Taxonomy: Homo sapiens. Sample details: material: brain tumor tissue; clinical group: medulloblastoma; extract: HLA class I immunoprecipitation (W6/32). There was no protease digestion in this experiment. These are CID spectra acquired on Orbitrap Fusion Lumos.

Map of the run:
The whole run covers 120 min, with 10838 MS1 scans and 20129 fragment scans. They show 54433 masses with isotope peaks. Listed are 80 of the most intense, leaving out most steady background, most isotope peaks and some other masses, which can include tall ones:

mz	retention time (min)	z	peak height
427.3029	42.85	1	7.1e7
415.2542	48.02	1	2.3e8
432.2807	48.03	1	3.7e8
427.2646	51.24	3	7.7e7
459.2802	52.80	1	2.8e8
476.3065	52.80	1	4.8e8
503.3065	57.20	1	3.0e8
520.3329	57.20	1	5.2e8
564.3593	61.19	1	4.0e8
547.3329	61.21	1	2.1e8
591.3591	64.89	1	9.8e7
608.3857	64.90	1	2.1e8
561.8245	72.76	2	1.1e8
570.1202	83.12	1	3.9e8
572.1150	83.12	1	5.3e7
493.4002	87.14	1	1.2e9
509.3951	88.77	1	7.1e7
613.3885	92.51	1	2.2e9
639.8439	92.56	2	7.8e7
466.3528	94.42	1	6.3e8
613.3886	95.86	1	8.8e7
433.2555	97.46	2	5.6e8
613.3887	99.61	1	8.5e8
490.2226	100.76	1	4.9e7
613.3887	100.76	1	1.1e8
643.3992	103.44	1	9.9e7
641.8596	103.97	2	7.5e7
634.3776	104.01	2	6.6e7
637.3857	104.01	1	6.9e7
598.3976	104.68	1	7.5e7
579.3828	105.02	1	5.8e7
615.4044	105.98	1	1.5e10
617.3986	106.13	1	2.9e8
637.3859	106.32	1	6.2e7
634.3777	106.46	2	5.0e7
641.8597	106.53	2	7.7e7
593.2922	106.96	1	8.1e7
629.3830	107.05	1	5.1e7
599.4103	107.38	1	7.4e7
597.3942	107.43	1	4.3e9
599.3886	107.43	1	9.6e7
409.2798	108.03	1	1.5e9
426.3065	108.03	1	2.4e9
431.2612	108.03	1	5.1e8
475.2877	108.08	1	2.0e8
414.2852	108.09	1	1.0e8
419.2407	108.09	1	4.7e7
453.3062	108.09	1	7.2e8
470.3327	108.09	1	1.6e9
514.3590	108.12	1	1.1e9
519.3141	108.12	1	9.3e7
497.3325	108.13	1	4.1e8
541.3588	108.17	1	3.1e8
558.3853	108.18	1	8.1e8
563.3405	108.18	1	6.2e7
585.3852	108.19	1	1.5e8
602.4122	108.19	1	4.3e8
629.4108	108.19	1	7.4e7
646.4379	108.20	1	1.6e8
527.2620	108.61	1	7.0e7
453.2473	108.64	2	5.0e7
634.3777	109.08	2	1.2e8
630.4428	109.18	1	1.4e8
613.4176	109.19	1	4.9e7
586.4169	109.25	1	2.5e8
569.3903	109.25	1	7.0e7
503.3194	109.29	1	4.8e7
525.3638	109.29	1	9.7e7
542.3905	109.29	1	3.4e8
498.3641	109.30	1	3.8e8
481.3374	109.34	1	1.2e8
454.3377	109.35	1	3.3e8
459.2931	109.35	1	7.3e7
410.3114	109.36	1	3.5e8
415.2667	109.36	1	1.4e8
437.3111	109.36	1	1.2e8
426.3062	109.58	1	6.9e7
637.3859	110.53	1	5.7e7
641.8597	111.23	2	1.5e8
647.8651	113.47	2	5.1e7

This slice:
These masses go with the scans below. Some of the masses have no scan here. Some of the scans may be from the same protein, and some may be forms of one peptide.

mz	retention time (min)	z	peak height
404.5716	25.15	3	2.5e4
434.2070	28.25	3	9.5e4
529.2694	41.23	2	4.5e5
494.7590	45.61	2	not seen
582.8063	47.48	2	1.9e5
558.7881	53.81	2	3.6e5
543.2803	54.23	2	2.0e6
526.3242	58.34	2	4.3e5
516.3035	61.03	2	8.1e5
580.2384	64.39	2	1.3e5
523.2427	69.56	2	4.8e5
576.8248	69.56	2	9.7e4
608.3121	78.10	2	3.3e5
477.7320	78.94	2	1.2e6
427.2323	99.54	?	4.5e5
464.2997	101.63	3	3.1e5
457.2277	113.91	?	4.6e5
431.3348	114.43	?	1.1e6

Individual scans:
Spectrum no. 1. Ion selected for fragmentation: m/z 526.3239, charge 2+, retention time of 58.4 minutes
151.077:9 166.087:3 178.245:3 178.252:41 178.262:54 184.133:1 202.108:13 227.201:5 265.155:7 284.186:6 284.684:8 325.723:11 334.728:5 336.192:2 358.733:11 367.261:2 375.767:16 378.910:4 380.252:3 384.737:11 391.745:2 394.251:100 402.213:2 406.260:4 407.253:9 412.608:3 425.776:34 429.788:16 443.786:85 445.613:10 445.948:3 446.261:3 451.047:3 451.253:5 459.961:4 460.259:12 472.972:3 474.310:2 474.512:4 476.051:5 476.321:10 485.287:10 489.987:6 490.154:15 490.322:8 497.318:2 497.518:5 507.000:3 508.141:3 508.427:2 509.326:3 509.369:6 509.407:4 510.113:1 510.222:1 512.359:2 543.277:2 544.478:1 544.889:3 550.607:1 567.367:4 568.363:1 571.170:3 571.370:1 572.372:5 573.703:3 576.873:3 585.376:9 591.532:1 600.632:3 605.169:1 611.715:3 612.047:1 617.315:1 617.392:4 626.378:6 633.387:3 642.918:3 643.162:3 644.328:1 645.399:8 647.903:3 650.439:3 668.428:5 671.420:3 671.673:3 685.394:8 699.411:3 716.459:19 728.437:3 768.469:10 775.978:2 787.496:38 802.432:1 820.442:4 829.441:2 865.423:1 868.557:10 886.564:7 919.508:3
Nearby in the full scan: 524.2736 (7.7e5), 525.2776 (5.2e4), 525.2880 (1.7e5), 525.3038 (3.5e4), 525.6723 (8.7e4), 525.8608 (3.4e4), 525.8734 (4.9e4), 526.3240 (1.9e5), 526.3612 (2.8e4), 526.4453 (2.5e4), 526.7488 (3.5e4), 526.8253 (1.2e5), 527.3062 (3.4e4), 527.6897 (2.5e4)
Marked peaks:
166.087  y1
265.155  y2
336.192  y3
358.733  b6++
394.251  b7++
407.253  b3
443.786  b8++
617.392  b5
645.399  y6
716.459  b6
787.496  b7
868.557  b8-H2O
886.564  b8
Sequences that fit:
1. RHLPLVAVF | firm

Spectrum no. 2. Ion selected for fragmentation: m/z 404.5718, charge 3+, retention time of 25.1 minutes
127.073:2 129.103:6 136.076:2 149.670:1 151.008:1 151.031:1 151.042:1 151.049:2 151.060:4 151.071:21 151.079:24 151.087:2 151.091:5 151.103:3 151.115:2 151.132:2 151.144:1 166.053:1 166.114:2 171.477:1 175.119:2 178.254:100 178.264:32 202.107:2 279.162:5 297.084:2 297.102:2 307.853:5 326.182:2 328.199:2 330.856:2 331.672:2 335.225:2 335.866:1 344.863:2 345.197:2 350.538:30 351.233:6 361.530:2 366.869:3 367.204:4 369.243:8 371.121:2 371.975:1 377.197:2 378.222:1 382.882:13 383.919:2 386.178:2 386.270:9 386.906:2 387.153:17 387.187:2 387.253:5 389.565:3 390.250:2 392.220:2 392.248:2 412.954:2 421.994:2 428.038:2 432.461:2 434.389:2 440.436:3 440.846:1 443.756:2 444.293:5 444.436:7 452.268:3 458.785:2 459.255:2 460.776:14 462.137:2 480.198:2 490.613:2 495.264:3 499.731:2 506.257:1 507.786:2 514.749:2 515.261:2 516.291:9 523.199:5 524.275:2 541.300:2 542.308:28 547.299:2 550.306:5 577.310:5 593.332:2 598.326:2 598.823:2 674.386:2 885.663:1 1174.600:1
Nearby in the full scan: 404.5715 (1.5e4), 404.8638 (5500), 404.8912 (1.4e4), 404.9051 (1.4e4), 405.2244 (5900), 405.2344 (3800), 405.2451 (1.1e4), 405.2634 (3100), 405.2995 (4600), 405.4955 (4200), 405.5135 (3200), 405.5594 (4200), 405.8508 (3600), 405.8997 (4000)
Marked peaks:
136.076  imm Y
166.114  y2++
175.119  y1
279.162  y4++
328.199  b5++
392.248  y6++
460.776  y7++
542.308  b4
Sequences that fit:
1. KYHLLPERR | good

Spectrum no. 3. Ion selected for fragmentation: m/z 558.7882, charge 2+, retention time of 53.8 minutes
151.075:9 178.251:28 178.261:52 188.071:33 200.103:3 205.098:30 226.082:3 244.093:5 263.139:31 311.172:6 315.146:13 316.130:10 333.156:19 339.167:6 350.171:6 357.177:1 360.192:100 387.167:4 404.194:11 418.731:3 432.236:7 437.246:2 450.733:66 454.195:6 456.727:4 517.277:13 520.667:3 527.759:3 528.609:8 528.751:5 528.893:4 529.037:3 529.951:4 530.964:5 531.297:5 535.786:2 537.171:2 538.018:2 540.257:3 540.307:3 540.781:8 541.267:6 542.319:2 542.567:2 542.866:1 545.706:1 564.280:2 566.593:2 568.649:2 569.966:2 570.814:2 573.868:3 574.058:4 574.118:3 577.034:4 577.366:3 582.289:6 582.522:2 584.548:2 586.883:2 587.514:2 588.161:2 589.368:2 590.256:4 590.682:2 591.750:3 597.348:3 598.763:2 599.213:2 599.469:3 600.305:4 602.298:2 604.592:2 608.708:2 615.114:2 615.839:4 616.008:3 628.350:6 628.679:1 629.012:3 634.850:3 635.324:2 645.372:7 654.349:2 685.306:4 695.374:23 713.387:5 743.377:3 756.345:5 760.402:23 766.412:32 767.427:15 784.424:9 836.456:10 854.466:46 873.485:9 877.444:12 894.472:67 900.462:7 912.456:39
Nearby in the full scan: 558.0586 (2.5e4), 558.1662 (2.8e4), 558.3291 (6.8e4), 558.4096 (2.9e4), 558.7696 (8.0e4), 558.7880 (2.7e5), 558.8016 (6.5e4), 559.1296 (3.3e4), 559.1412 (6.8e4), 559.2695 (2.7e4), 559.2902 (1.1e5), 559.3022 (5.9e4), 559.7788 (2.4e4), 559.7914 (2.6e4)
Marked peaks:
205.098  y1
226.082  b2-H2O
244.093  b2
315.146  y2-H2O
316.130  y2-NH3
333.156  y2
339.167  b3-H2O
357.177  b3
387.167  y3-NH3
404.194  y3
437.246  y7++
454.195  b4-H2O
517.277  y4
582.289  b5-H2O
600.305  b5
628.350  y5-NH3
645.372  y5
695.374  b6-H2O
713.387  b6
743.377  y6-NH3
760.402  y6
766.412  b7-H2O
784.424  b7
873.485  y7
894.472  b8-H2O
Sequences that fit:
1. ENIDKIAQW | firm

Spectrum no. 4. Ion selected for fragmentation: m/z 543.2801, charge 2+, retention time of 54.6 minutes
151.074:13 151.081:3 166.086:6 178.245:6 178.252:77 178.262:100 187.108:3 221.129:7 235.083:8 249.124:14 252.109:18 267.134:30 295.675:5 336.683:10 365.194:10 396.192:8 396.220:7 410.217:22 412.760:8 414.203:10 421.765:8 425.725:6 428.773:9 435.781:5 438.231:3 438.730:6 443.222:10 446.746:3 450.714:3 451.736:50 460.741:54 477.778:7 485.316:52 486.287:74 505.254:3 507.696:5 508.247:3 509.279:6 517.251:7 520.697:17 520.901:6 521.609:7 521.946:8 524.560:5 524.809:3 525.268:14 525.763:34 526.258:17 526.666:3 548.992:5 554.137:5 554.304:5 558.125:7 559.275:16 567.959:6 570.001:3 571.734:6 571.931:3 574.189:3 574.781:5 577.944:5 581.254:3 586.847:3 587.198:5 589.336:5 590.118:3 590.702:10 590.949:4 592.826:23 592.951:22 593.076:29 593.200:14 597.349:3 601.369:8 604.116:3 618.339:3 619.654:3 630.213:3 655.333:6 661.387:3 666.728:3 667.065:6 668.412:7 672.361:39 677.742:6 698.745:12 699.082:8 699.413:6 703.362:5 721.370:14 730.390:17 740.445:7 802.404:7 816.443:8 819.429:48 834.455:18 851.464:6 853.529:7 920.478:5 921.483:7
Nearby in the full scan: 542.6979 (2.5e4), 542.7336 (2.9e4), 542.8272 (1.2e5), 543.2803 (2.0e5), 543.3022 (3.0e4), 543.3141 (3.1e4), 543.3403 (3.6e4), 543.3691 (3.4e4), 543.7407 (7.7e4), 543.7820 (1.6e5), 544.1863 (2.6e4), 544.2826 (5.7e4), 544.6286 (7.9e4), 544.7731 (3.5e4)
Marked peaks:
166.086  y1
235.083  b2-NH3
249.124  y2-H2O
252.109  b2
267.134  y2
336.683  b6++
365.194  b3
396.192  y3-H2O
410.217  b7++
414.203  y3
451.736  b8-H2O++
460.741  b8++
509.279  y4-H2O
559.275  b5
655.333  b6-NH3
672.361  b6
703.362  y6-H2O
721.370  y6
802.404  b7-NH3
816.443  y7-H2O
819.429  b7
834.455  y7
920.478  b8
Sequences that fit:
1. NHLGHIFTF | firm

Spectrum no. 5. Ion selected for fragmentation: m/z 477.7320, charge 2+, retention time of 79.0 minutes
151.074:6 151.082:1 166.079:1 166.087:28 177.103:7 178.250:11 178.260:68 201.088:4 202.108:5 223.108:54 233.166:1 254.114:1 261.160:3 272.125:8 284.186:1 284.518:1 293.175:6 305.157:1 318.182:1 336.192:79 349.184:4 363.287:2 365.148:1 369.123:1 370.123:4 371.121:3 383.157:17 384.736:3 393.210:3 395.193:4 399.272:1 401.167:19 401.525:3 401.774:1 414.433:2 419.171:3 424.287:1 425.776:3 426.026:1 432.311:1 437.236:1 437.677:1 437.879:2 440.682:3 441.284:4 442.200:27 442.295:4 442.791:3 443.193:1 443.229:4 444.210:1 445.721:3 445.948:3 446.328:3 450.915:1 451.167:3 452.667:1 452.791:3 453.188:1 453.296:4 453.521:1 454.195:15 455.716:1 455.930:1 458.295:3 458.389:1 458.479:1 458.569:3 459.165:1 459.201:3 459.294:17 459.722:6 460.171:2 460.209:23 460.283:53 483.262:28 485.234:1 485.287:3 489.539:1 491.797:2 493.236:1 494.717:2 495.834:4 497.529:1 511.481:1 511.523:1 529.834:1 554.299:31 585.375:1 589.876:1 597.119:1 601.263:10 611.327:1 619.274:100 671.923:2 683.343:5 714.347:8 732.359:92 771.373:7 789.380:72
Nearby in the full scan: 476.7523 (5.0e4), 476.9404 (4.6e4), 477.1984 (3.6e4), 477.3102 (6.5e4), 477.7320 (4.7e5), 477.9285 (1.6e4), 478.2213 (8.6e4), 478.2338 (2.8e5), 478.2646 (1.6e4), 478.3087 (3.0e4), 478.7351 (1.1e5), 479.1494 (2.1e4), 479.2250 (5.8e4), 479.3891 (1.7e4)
Marked peaks:
166.087  y1
201.088  b2
223.108  y2
233.166  internal-FL-CO
254.114  b3-H2O
261.160  internal-FL
272.125  b3
318.182  y3-H2O
336.192  y3
383.157  b4-H2O
401.167  b4
454.195  b5-H2O
483.262  y4
554.299  y5
601.263  b6-H2O
619.274  b6
683.343  y6
714.347  b7-H2O
732.359  b7
771.373  b8-H2O
789.380  b8
Sequences that fit:
1. EAAEAFLGF | firm

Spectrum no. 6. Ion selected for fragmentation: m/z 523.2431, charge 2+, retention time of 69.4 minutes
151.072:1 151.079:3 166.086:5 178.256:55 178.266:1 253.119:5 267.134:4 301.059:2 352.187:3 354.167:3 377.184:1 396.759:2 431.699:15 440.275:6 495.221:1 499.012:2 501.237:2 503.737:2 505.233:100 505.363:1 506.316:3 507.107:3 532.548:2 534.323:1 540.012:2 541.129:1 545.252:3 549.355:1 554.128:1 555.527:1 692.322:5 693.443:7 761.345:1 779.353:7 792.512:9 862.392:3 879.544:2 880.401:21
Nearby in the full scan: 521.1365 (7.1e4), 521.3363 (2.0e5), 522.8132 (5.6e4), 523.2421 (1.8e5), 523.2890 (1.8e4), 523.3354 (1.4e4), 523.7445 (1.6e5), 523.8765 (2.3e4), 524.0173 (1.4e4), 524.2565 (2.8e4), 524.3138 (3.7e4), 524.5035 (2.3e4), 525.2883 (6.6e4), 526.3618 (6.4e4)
Marked peaks:
166.086  y1
267.134  y2
354.167  y3
431.699  b7-H2O++
501.237  y4
545.252  b4
692.322  b5
761.345  b6-H2O
779.353  b6
862.392  b7-H2O
880.401  b7
Sequences that fit:
1. HYPFFSTF | firm

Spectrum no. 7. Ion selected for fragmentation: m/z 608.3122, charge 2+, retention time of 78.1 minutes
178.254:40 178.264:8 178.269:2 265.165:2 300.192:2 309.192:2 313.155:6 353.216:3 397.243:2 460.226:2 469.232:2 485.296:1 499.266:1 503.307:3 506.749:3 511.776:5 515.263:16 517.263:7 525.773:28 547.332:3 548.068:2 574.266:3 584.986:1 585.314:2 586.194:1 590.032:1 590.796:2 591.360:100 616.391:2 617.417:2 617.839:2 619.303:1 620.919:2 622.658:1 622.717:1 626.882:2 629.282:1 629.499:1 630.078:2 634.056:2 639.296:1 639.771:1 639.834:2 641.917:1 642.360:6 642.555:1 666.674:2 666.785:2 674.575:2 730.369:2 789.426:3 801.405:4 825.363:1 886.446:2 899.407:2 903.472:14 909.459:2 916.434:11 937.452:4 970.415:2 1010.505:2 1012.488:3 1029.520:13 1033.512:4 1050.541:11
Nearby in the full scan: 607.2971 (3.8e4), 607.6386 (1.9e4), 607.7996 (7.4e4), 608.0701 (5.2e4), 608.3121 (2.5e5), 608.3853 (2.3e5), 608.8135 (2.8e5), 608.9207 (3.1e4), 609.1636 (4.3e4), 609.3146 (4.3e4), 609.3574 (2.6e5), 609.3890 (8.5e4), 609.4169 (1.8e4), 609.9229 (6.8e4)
Marked peaks:
300.192  b3
313.155  y2
506.749  y8-NH3++
515.263  y8++
517.263  b9-NH3++
525.773  b9++
574.266  y4
642.360  b6
730.369  y5
789.426  b7
801.405  y6
886.446  b8-NH3
899.407  y7-NH3
903.472  b8
916.434  y7
1012.488  y8-NH3
1029.520  y8
1033.512  b9-NH3
1050.541  b9
Sequences that fit:
1. SVIDARFNFF | firm

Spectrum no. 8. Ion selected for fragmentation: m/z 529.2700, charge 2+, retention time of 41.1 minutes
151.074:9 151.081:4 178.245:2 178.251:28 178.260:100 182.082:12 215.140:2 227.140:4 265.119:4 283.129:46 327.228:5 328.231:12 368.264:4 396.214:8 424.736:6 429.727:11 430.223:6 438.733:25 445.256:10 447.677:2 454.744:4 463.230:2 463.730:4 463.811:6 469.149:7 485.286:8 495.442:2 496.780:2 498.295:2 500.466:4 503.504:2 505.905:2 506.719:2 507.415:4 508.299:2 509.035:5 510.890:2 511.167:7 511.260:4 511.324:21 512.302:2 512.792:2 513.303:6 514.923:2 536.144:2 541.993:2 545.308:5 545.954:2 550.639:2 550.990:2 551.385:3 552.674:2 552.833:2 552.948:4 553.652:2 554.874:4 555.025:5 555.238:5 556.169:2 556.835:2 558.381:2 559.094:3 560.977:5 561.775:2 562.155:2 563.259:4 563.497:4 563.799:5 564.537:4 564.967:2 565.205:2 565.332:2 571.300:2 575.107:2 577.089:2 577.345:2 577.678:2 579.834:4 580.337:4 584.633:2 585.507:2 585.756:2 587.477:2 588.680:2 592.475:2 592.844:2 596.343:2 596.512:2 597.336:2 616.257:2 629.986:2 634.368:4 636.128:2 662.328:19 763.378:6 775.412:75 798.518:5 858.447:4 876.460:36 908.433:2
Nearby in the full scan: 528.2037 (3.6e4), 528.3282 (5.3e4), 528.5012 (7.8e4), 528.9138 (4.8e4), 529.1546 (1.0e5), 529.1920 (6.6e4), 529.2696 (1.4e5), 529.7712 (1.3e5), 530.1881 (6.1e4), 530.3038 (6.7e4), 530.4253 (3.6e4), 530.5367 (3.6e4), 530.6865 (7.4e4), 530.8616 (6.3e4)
Marked peaks:
182.082  y1
265.119  y2-H2O
283.129  y2
396.214  y3
429.727  b8-H2O++
430.223  b4-H2O
438.733  b8++
563.259  b5
662.328  b6
775.412  b7
858.447  b8-H2O
876.460  b8
Sequences that fit:
1. VHNPDVITY | firm

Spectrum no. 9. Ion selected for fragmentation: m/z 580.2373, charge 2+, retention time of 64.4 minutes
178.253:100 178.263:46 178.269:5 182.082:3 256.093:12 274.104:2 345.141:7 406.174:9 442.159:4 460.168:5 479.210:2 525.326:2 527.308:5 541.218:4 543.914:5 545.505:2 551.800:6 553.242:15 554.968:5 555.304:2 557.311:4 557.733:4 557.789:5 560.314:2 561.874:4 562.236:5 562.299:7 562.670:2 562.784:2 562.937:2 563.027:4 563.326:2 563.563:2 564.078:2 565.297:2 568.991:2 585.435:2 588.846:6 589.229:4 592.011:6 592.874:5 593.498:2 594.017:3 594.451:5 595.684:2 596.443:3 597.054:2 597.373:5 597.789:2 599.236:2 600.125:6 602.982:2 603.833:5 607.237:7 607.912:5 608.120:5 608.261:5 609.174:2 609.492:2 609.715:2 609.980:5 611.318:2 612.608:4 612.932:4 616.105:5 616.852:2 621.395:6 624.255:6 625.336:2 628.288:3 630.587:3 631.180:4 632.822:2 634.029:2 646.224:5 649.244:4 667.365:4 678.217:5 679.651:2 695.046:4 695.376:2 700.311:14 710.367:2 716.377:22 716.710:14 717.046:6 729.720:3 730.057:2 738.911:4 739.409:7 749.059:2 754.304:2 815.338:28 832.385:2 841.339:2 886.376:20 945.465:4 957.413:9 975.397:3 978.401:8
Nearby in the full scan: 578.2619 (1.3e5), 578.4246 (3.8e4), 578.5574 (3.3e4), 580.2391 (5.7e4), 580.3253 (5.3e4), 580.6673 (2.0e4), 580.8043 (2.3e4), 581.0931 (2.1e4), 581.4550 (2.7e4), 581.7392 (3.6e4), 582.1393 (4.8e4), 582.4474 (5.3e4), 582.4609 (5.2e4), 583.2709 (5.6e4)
Marked peaks:
182.082  y1
256.093  b3-H2O
274.104  b3
345.141  b4
406.174  y3
442.159  b5-H2O
460.168  b5
479.210  y8++
553.242  y4
589.229  b6-H2O
607.237  b6
700.311  y5
754.304  b7
815.338  y6
841.339  b8
886.376  y7
957.413  y8
978.401  b9
Sequences that fit:
1. DSAADFFSHY | firm

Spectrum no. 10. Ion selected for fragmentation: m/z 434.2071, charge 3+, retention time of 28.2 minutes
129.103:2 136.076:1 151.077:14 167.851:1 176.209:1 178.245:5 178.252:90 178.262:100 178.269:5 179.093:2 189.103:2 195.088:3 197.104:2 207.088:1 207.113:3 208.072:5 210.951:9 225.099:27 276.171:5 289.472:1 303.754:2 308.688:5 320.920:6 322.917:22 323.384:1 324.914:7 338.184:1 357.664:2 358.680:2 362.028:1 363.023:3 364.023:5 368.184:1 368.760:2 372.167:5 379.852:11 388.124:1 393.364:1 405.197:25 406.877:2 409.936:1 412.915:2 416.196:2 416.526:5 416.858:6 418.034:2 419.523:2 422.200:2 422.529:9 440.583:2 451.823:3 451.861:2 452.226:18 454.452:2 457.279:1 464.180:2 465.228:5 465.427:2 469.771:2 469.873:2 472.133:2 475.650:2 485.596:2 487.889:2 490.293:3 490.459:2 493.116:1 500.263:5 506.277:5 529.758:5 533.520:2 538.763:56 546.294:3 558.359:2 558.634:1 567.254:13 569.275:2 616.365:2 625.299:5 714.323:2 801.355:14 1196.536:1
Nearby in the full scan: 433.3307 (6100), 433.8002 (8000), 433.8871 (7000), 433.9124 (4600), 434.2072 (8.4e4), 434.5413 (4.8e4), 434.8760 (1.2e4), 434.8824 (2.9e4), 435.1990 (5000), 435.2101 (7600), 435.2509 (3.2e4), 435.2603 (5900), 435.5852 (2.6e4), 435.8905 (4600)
Marked peaks:
136.076  imm Y
197.104  a2
207.088  b2-H2O
225.099  b2
338.184  y2
357.664  y5++
358.680  b6-H2O++
372.167  b3
405.197  y9+++
416.196  b7-H2O++
452.226  y3
464.180  internal-SFDN
465.228  y7++
500.263  b4
529.758  y8-H2O++
538.763  y8++
567.254  y4
714.323  y5
801.355  y6
Sequences that fit:
1. SHFKSFDNRY | firm

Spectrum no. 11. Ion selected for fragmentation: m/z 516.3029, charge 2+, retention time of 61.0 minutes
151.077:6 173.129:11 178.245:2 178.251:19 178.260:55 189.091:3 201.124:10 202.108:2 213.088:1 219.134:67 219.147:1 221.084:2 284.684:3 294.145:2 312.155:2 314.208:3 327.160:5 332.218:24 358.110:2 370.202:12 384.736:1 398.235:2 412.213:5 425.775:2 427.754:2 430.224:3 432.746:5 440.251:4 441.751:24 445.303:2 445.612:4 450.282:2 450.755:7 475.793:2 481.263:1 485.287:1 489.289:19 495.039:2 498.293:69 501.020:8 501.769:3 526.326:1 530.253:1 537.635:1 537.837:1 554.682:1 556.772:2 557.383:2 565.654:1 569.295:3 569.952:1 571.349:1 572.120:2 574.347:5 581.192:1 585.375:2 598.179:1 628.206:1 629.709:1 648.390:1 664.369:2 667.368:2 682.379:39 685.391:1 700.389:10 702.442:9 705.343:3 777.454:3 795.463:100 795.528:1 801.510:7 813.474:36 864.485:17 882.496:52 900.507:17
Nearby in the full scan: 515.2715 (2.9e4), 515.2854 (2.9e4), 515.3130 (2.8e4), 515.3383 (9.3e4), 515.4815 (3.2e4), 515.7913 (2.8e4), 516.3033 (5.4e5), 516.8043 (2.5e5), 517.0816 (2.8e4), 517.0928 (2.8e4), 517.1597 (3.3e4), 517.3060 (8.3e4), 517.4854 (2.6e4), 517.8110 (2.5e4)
Marked peaks:
201.124  y2-H2O
213.088  b2-H2O
219.134  y2
312.155  b3-H2O
314.208  y3-H2O
332.218  y3
398.235  b7-H2O++
440.251  b4-H2O
441.751  b8-H2O++
445.303  y4
450.755  b8++
569.295  b5-H2O
574.347  y5
682.379  b6-H2O
700.389  b6
702.442  y6
795.463  b7-H2O
801.510  y7
813.474  b7
882.496  b8-H2O
900.507  b8
Sequences that fit:
1. ETVKEILSI | firm

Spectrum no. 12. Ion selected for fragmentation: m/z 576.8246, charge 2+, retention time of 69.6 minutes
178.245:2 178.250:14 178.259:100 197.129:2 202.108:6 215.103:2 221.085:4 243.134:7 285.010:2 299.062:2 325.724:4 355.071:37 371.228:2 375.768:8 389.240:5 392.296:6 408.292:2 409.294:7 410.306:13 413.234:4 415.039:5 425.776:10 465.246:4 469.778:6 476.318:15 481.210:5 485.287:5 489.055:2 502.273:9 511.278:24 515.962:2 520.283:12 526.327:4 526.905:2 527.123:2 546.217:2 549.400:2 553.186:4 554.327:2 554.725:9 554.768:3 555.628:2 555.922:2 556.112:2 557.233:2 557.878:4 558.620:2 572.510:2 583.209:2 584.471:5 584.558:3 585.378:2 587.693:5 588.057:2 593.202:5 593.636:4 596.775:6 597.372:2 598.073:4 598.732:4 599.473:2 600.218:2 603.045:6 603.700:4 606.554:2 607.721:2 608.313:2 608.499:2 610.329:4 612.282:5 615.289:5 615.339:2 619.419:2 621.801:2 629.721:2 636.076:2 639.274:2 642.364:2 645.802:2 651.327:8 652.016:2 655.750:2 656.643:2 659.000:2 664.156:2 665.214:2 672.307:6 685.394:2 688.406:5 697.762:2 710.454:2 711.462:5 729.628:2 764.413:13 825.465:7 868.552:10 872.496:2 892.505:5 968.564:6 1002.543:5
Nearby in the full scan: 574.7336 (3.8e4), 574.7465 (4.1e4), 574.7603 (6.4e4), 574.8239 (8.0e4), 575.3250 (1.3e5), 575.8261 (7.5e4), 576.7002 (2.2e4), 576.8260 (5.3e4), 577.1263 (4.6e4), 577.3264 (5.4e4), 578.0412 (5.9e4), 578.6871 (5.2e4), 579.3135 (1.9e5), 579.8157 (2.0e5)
Marked peaks:
215.103  b2
243.134  y2-H2O
371.228  y3-H2O
389.240  y3
413.234  y6++
465.246  b4
469.778  y7++
502.273  b8-H2O++
511.278  b8++
651.327  b5
688.406  y5
764.413  b6
825.465  y6
892.505  b7
Sequences that fit:
1. DVIHWIKEI | firm

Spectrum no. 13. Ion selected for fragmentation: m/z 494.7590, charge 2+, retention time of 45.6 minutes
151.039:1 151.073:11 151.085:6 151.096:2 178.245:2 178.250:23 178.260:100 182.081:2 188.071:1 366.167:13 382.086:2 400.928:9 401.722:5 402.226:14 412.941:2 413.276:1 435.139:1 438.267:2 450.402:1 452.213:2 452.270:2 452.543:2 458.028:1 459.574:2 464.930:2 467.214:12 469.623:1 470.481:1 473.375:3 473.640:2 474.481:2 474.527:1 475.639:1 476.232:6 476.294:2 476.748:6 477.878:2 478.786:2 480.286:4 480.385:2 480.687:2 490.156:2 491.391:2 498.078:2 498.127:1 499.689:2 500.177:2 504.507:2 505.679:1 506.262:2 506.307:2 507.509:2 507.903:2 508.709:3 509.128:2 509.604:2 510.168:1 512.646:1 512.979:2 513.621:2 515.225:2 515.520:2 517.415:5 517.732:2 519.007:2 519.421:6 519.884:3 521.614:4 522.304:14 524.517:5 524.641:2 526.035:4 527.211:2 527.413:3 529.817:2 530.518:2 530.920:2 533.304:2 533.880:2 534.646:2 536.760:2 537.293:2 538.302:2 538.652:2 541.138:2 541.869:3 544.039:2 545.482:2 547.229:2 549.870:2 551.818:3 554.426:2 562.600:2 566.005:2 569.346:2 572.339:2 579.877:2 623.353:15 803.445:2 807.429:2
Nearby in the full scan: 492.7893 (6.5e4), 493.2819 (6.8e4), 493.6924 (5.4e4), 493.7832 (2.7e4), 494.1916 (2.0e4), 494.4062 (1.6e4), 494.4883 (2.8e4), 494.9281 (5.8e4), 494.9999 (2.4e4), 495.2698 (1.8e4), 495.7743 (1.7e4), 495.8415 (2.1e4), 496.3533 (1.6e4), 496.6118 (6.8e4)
Marked peaks:
182.081  y1
366.167  y3
467.214  y4
522.304  b5
623.353  b6
807.429  b8
Sequences that fit:
1. SHLALTPSY | good

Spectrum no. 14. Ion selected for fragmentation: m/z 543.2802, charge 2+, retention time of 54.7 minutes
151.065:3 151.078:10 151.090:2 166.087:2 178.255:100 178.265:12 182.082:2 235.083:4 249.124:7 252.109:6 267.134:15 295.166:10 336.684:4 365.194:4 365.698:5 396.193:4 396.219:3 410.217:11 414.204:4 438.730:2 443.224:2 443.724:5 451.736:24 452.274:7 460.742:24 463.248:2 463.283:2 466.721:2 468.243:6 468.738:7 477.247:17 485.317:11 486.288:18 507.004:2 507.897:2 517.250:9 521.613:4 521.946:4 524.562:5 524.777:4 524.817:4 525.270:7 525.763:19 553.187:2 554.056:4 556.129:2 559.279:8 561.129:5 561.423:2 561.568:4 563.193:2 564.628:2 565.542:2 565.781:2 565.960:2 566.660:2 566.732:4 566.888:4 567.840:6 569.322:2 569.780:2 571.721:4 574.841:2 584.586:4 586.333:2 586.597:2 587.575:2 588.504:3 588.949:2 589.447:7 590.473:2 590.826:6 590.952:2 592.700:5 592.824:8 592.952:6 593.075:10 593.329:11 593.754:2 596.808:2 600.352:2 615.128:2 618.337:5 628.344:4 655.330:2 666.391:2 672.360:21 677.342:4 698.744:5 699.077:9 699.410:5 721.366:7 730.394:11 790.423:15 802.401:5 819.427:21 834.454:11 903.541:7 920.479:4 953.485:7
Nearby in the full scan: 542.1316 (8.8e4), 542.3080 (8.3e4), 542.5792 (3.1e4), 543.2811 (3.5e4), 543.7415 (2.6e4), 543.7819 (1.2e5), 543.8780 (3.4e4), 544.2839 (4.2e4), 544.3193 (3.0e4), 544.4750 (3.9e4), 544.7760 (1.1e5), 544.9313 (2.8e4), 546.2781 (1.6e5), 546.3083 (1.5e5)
Same precursor as scan 4 and at about the same time. Shared peaks include that scan's b7++, b8, b8++, y1, y2, y3, y6 and y7.
Marked peaks:
166.087  y1
235.083  b2-NH3
249.124  y2-H2O
252.109  b2
267.134  y2
336.684  b6++
365.194  b3
396.193  y3-H2O
410.217  b7++
414.204  y3
451.736  b8-H2O++
460.742  b8++
559.279  b5
655.330  b6-NH3
672.360  b6
721.366  y6
802.401  b7-NH3
819.427  b7
834.454  y7
920.479  b8
Sequences that fit:
1. NHLGHIFTF | firm

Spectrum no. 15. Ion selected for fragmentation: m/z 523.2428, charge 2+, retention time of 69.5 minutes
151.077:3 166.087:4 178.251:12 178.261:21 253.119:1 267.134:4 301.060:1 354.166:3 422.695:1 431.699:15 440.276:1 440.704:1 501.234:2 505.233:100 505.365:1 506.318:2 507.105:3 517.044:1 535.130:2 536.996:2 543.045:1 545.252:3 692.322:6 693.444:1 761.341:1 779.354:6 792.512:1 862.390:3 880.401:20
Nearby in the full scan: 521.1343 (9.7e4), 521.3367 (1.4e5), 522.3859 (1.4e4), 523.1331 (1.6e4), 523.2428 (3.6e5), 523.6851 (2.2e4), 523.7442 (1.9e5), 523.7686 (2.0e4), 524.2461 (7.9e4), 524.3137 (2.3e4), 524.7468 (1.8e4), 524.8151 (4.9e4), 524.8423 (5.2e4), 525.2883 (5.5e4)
The same precursor as scan 6 and at about the same time. The peaks in common include scan 6's b4, b5, b6, b7, y1, y2, y3 and y4.
Marked peaks:
166.087  y1
267.134  y2
354.166  y3
431.699  b7-H2O++
440.704  b7++
501.234  y4
545.252  b4
692.322  b5
761.341  b6-H2O
779.354  b6
862.390  b7-H2O
880.401  b7
Sequences that fit:
1. HYPFFSTF | firm

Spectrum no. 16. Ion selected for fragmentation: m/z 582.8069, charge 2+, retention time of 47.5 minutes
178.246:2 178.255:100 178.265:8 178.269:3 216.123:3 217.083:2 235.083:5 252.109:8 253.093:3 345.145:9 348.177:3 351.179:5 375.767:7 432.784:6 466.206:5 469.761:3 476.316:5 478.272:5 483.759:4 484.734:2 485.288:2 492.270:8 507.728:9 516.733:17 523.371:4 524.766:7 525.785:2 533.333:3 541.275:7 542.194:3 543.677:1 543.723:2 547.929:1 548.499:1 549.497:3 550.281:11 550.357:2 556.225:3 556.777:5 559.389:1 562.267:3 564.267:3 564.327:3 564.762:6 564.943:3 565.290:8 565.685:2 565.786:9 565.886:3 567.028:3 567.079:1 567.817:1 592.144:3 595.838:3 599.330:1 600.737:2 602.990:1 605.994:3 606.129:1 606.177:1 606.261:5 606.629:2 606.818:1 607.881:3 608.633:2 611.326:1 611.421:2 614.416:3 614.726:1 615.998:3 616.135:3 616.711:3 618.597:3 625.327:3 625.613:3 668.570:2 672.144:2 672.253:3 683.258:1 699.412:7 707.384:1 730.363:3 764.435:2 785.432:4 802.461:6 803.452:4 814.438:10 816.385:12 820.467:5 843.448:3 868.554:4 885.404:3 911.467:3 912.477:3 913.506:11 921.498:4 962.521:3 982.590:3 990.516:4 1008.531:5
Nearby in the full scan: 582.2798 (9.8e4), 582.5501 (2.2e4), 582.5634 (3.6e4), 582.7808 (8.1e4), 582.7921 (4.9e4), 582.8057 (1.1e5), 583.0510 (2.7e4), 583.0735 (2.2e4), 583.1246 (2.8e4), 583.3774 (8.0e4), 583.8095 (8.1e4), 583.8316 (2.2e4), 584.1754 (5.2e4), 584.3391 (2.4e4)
Marked peaks:
235.083  b2-NH3
252.109  b2
345.145  y2
351.179  b3
466.206  b4
483.759  b8-NH3++
492.270  b8++
525.785  y8++
562.267  b5-NH3
699.412  y5
707.384  b6
802.461  b7-H2O
814.438  y6
820.467  b7
913.506  y7
Sequences that fit:
1. NHVDIKIYY | firm
Probably co-isolated: DHM(+15.99)RFISEL (2+, m/z 582.28): b2 253.093, y3 348.177, y6 764.435, b6 816.385, y7 911.467

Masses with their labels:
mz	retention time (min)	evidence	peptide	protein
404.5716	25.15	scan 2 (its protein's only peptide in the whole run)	KYHLLPERR	KLHL5 (or a close relative) (rests on one peptide)
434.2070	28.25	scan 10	SHFKSFDNRY	VWF
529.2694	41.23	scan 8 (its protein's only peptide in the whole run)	VHNPDVITY	FAM111A (rests on one peptide)
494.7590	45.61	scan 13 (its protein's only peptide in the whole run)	SHLALTPSY	HLA-DMB (rests on one peptide)
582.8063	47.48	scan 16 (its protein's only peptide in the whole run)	NHVDIKIYY	TM9SF2 (rests on one peptide)
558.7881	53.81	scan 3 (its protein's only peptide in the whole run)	ENIDKIAQW	ARHGEF9 (or a close relative) (rests on one peptide)
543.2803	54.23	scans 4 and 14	NHLGHIFTF	VWF
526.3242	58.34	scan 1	RHLPLVAVF	COL6A3
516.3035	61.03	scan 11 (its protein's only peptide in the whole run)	ETVKEILSI	ZBTB40 (rests on one peptide)
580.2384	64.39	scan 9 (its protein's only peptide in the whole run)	DSAADFFSHY	CEP78 (rests on one peptide)
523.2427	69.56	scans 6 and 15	HYPFFSTF	MADD
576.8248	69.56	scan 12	DVIHWIKEI	SYNE2
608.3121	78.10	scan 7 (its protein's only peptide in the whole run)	SVIDARFNFF	UTP25 (rests on one peptide)
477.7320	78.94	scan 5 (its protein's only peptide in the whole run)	EAAEAFLGF	SGK1 (rests on one peptide)
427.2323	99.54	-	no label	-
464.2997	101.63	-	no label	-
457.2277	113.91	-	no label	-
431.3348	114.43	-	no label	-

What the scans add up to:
- Scans 4, 10 and 14: 2 peptides of von Willebrand factor (VWF, P04275). These scans cover residues 394-403 and 2053-2061 of its 2813 residues.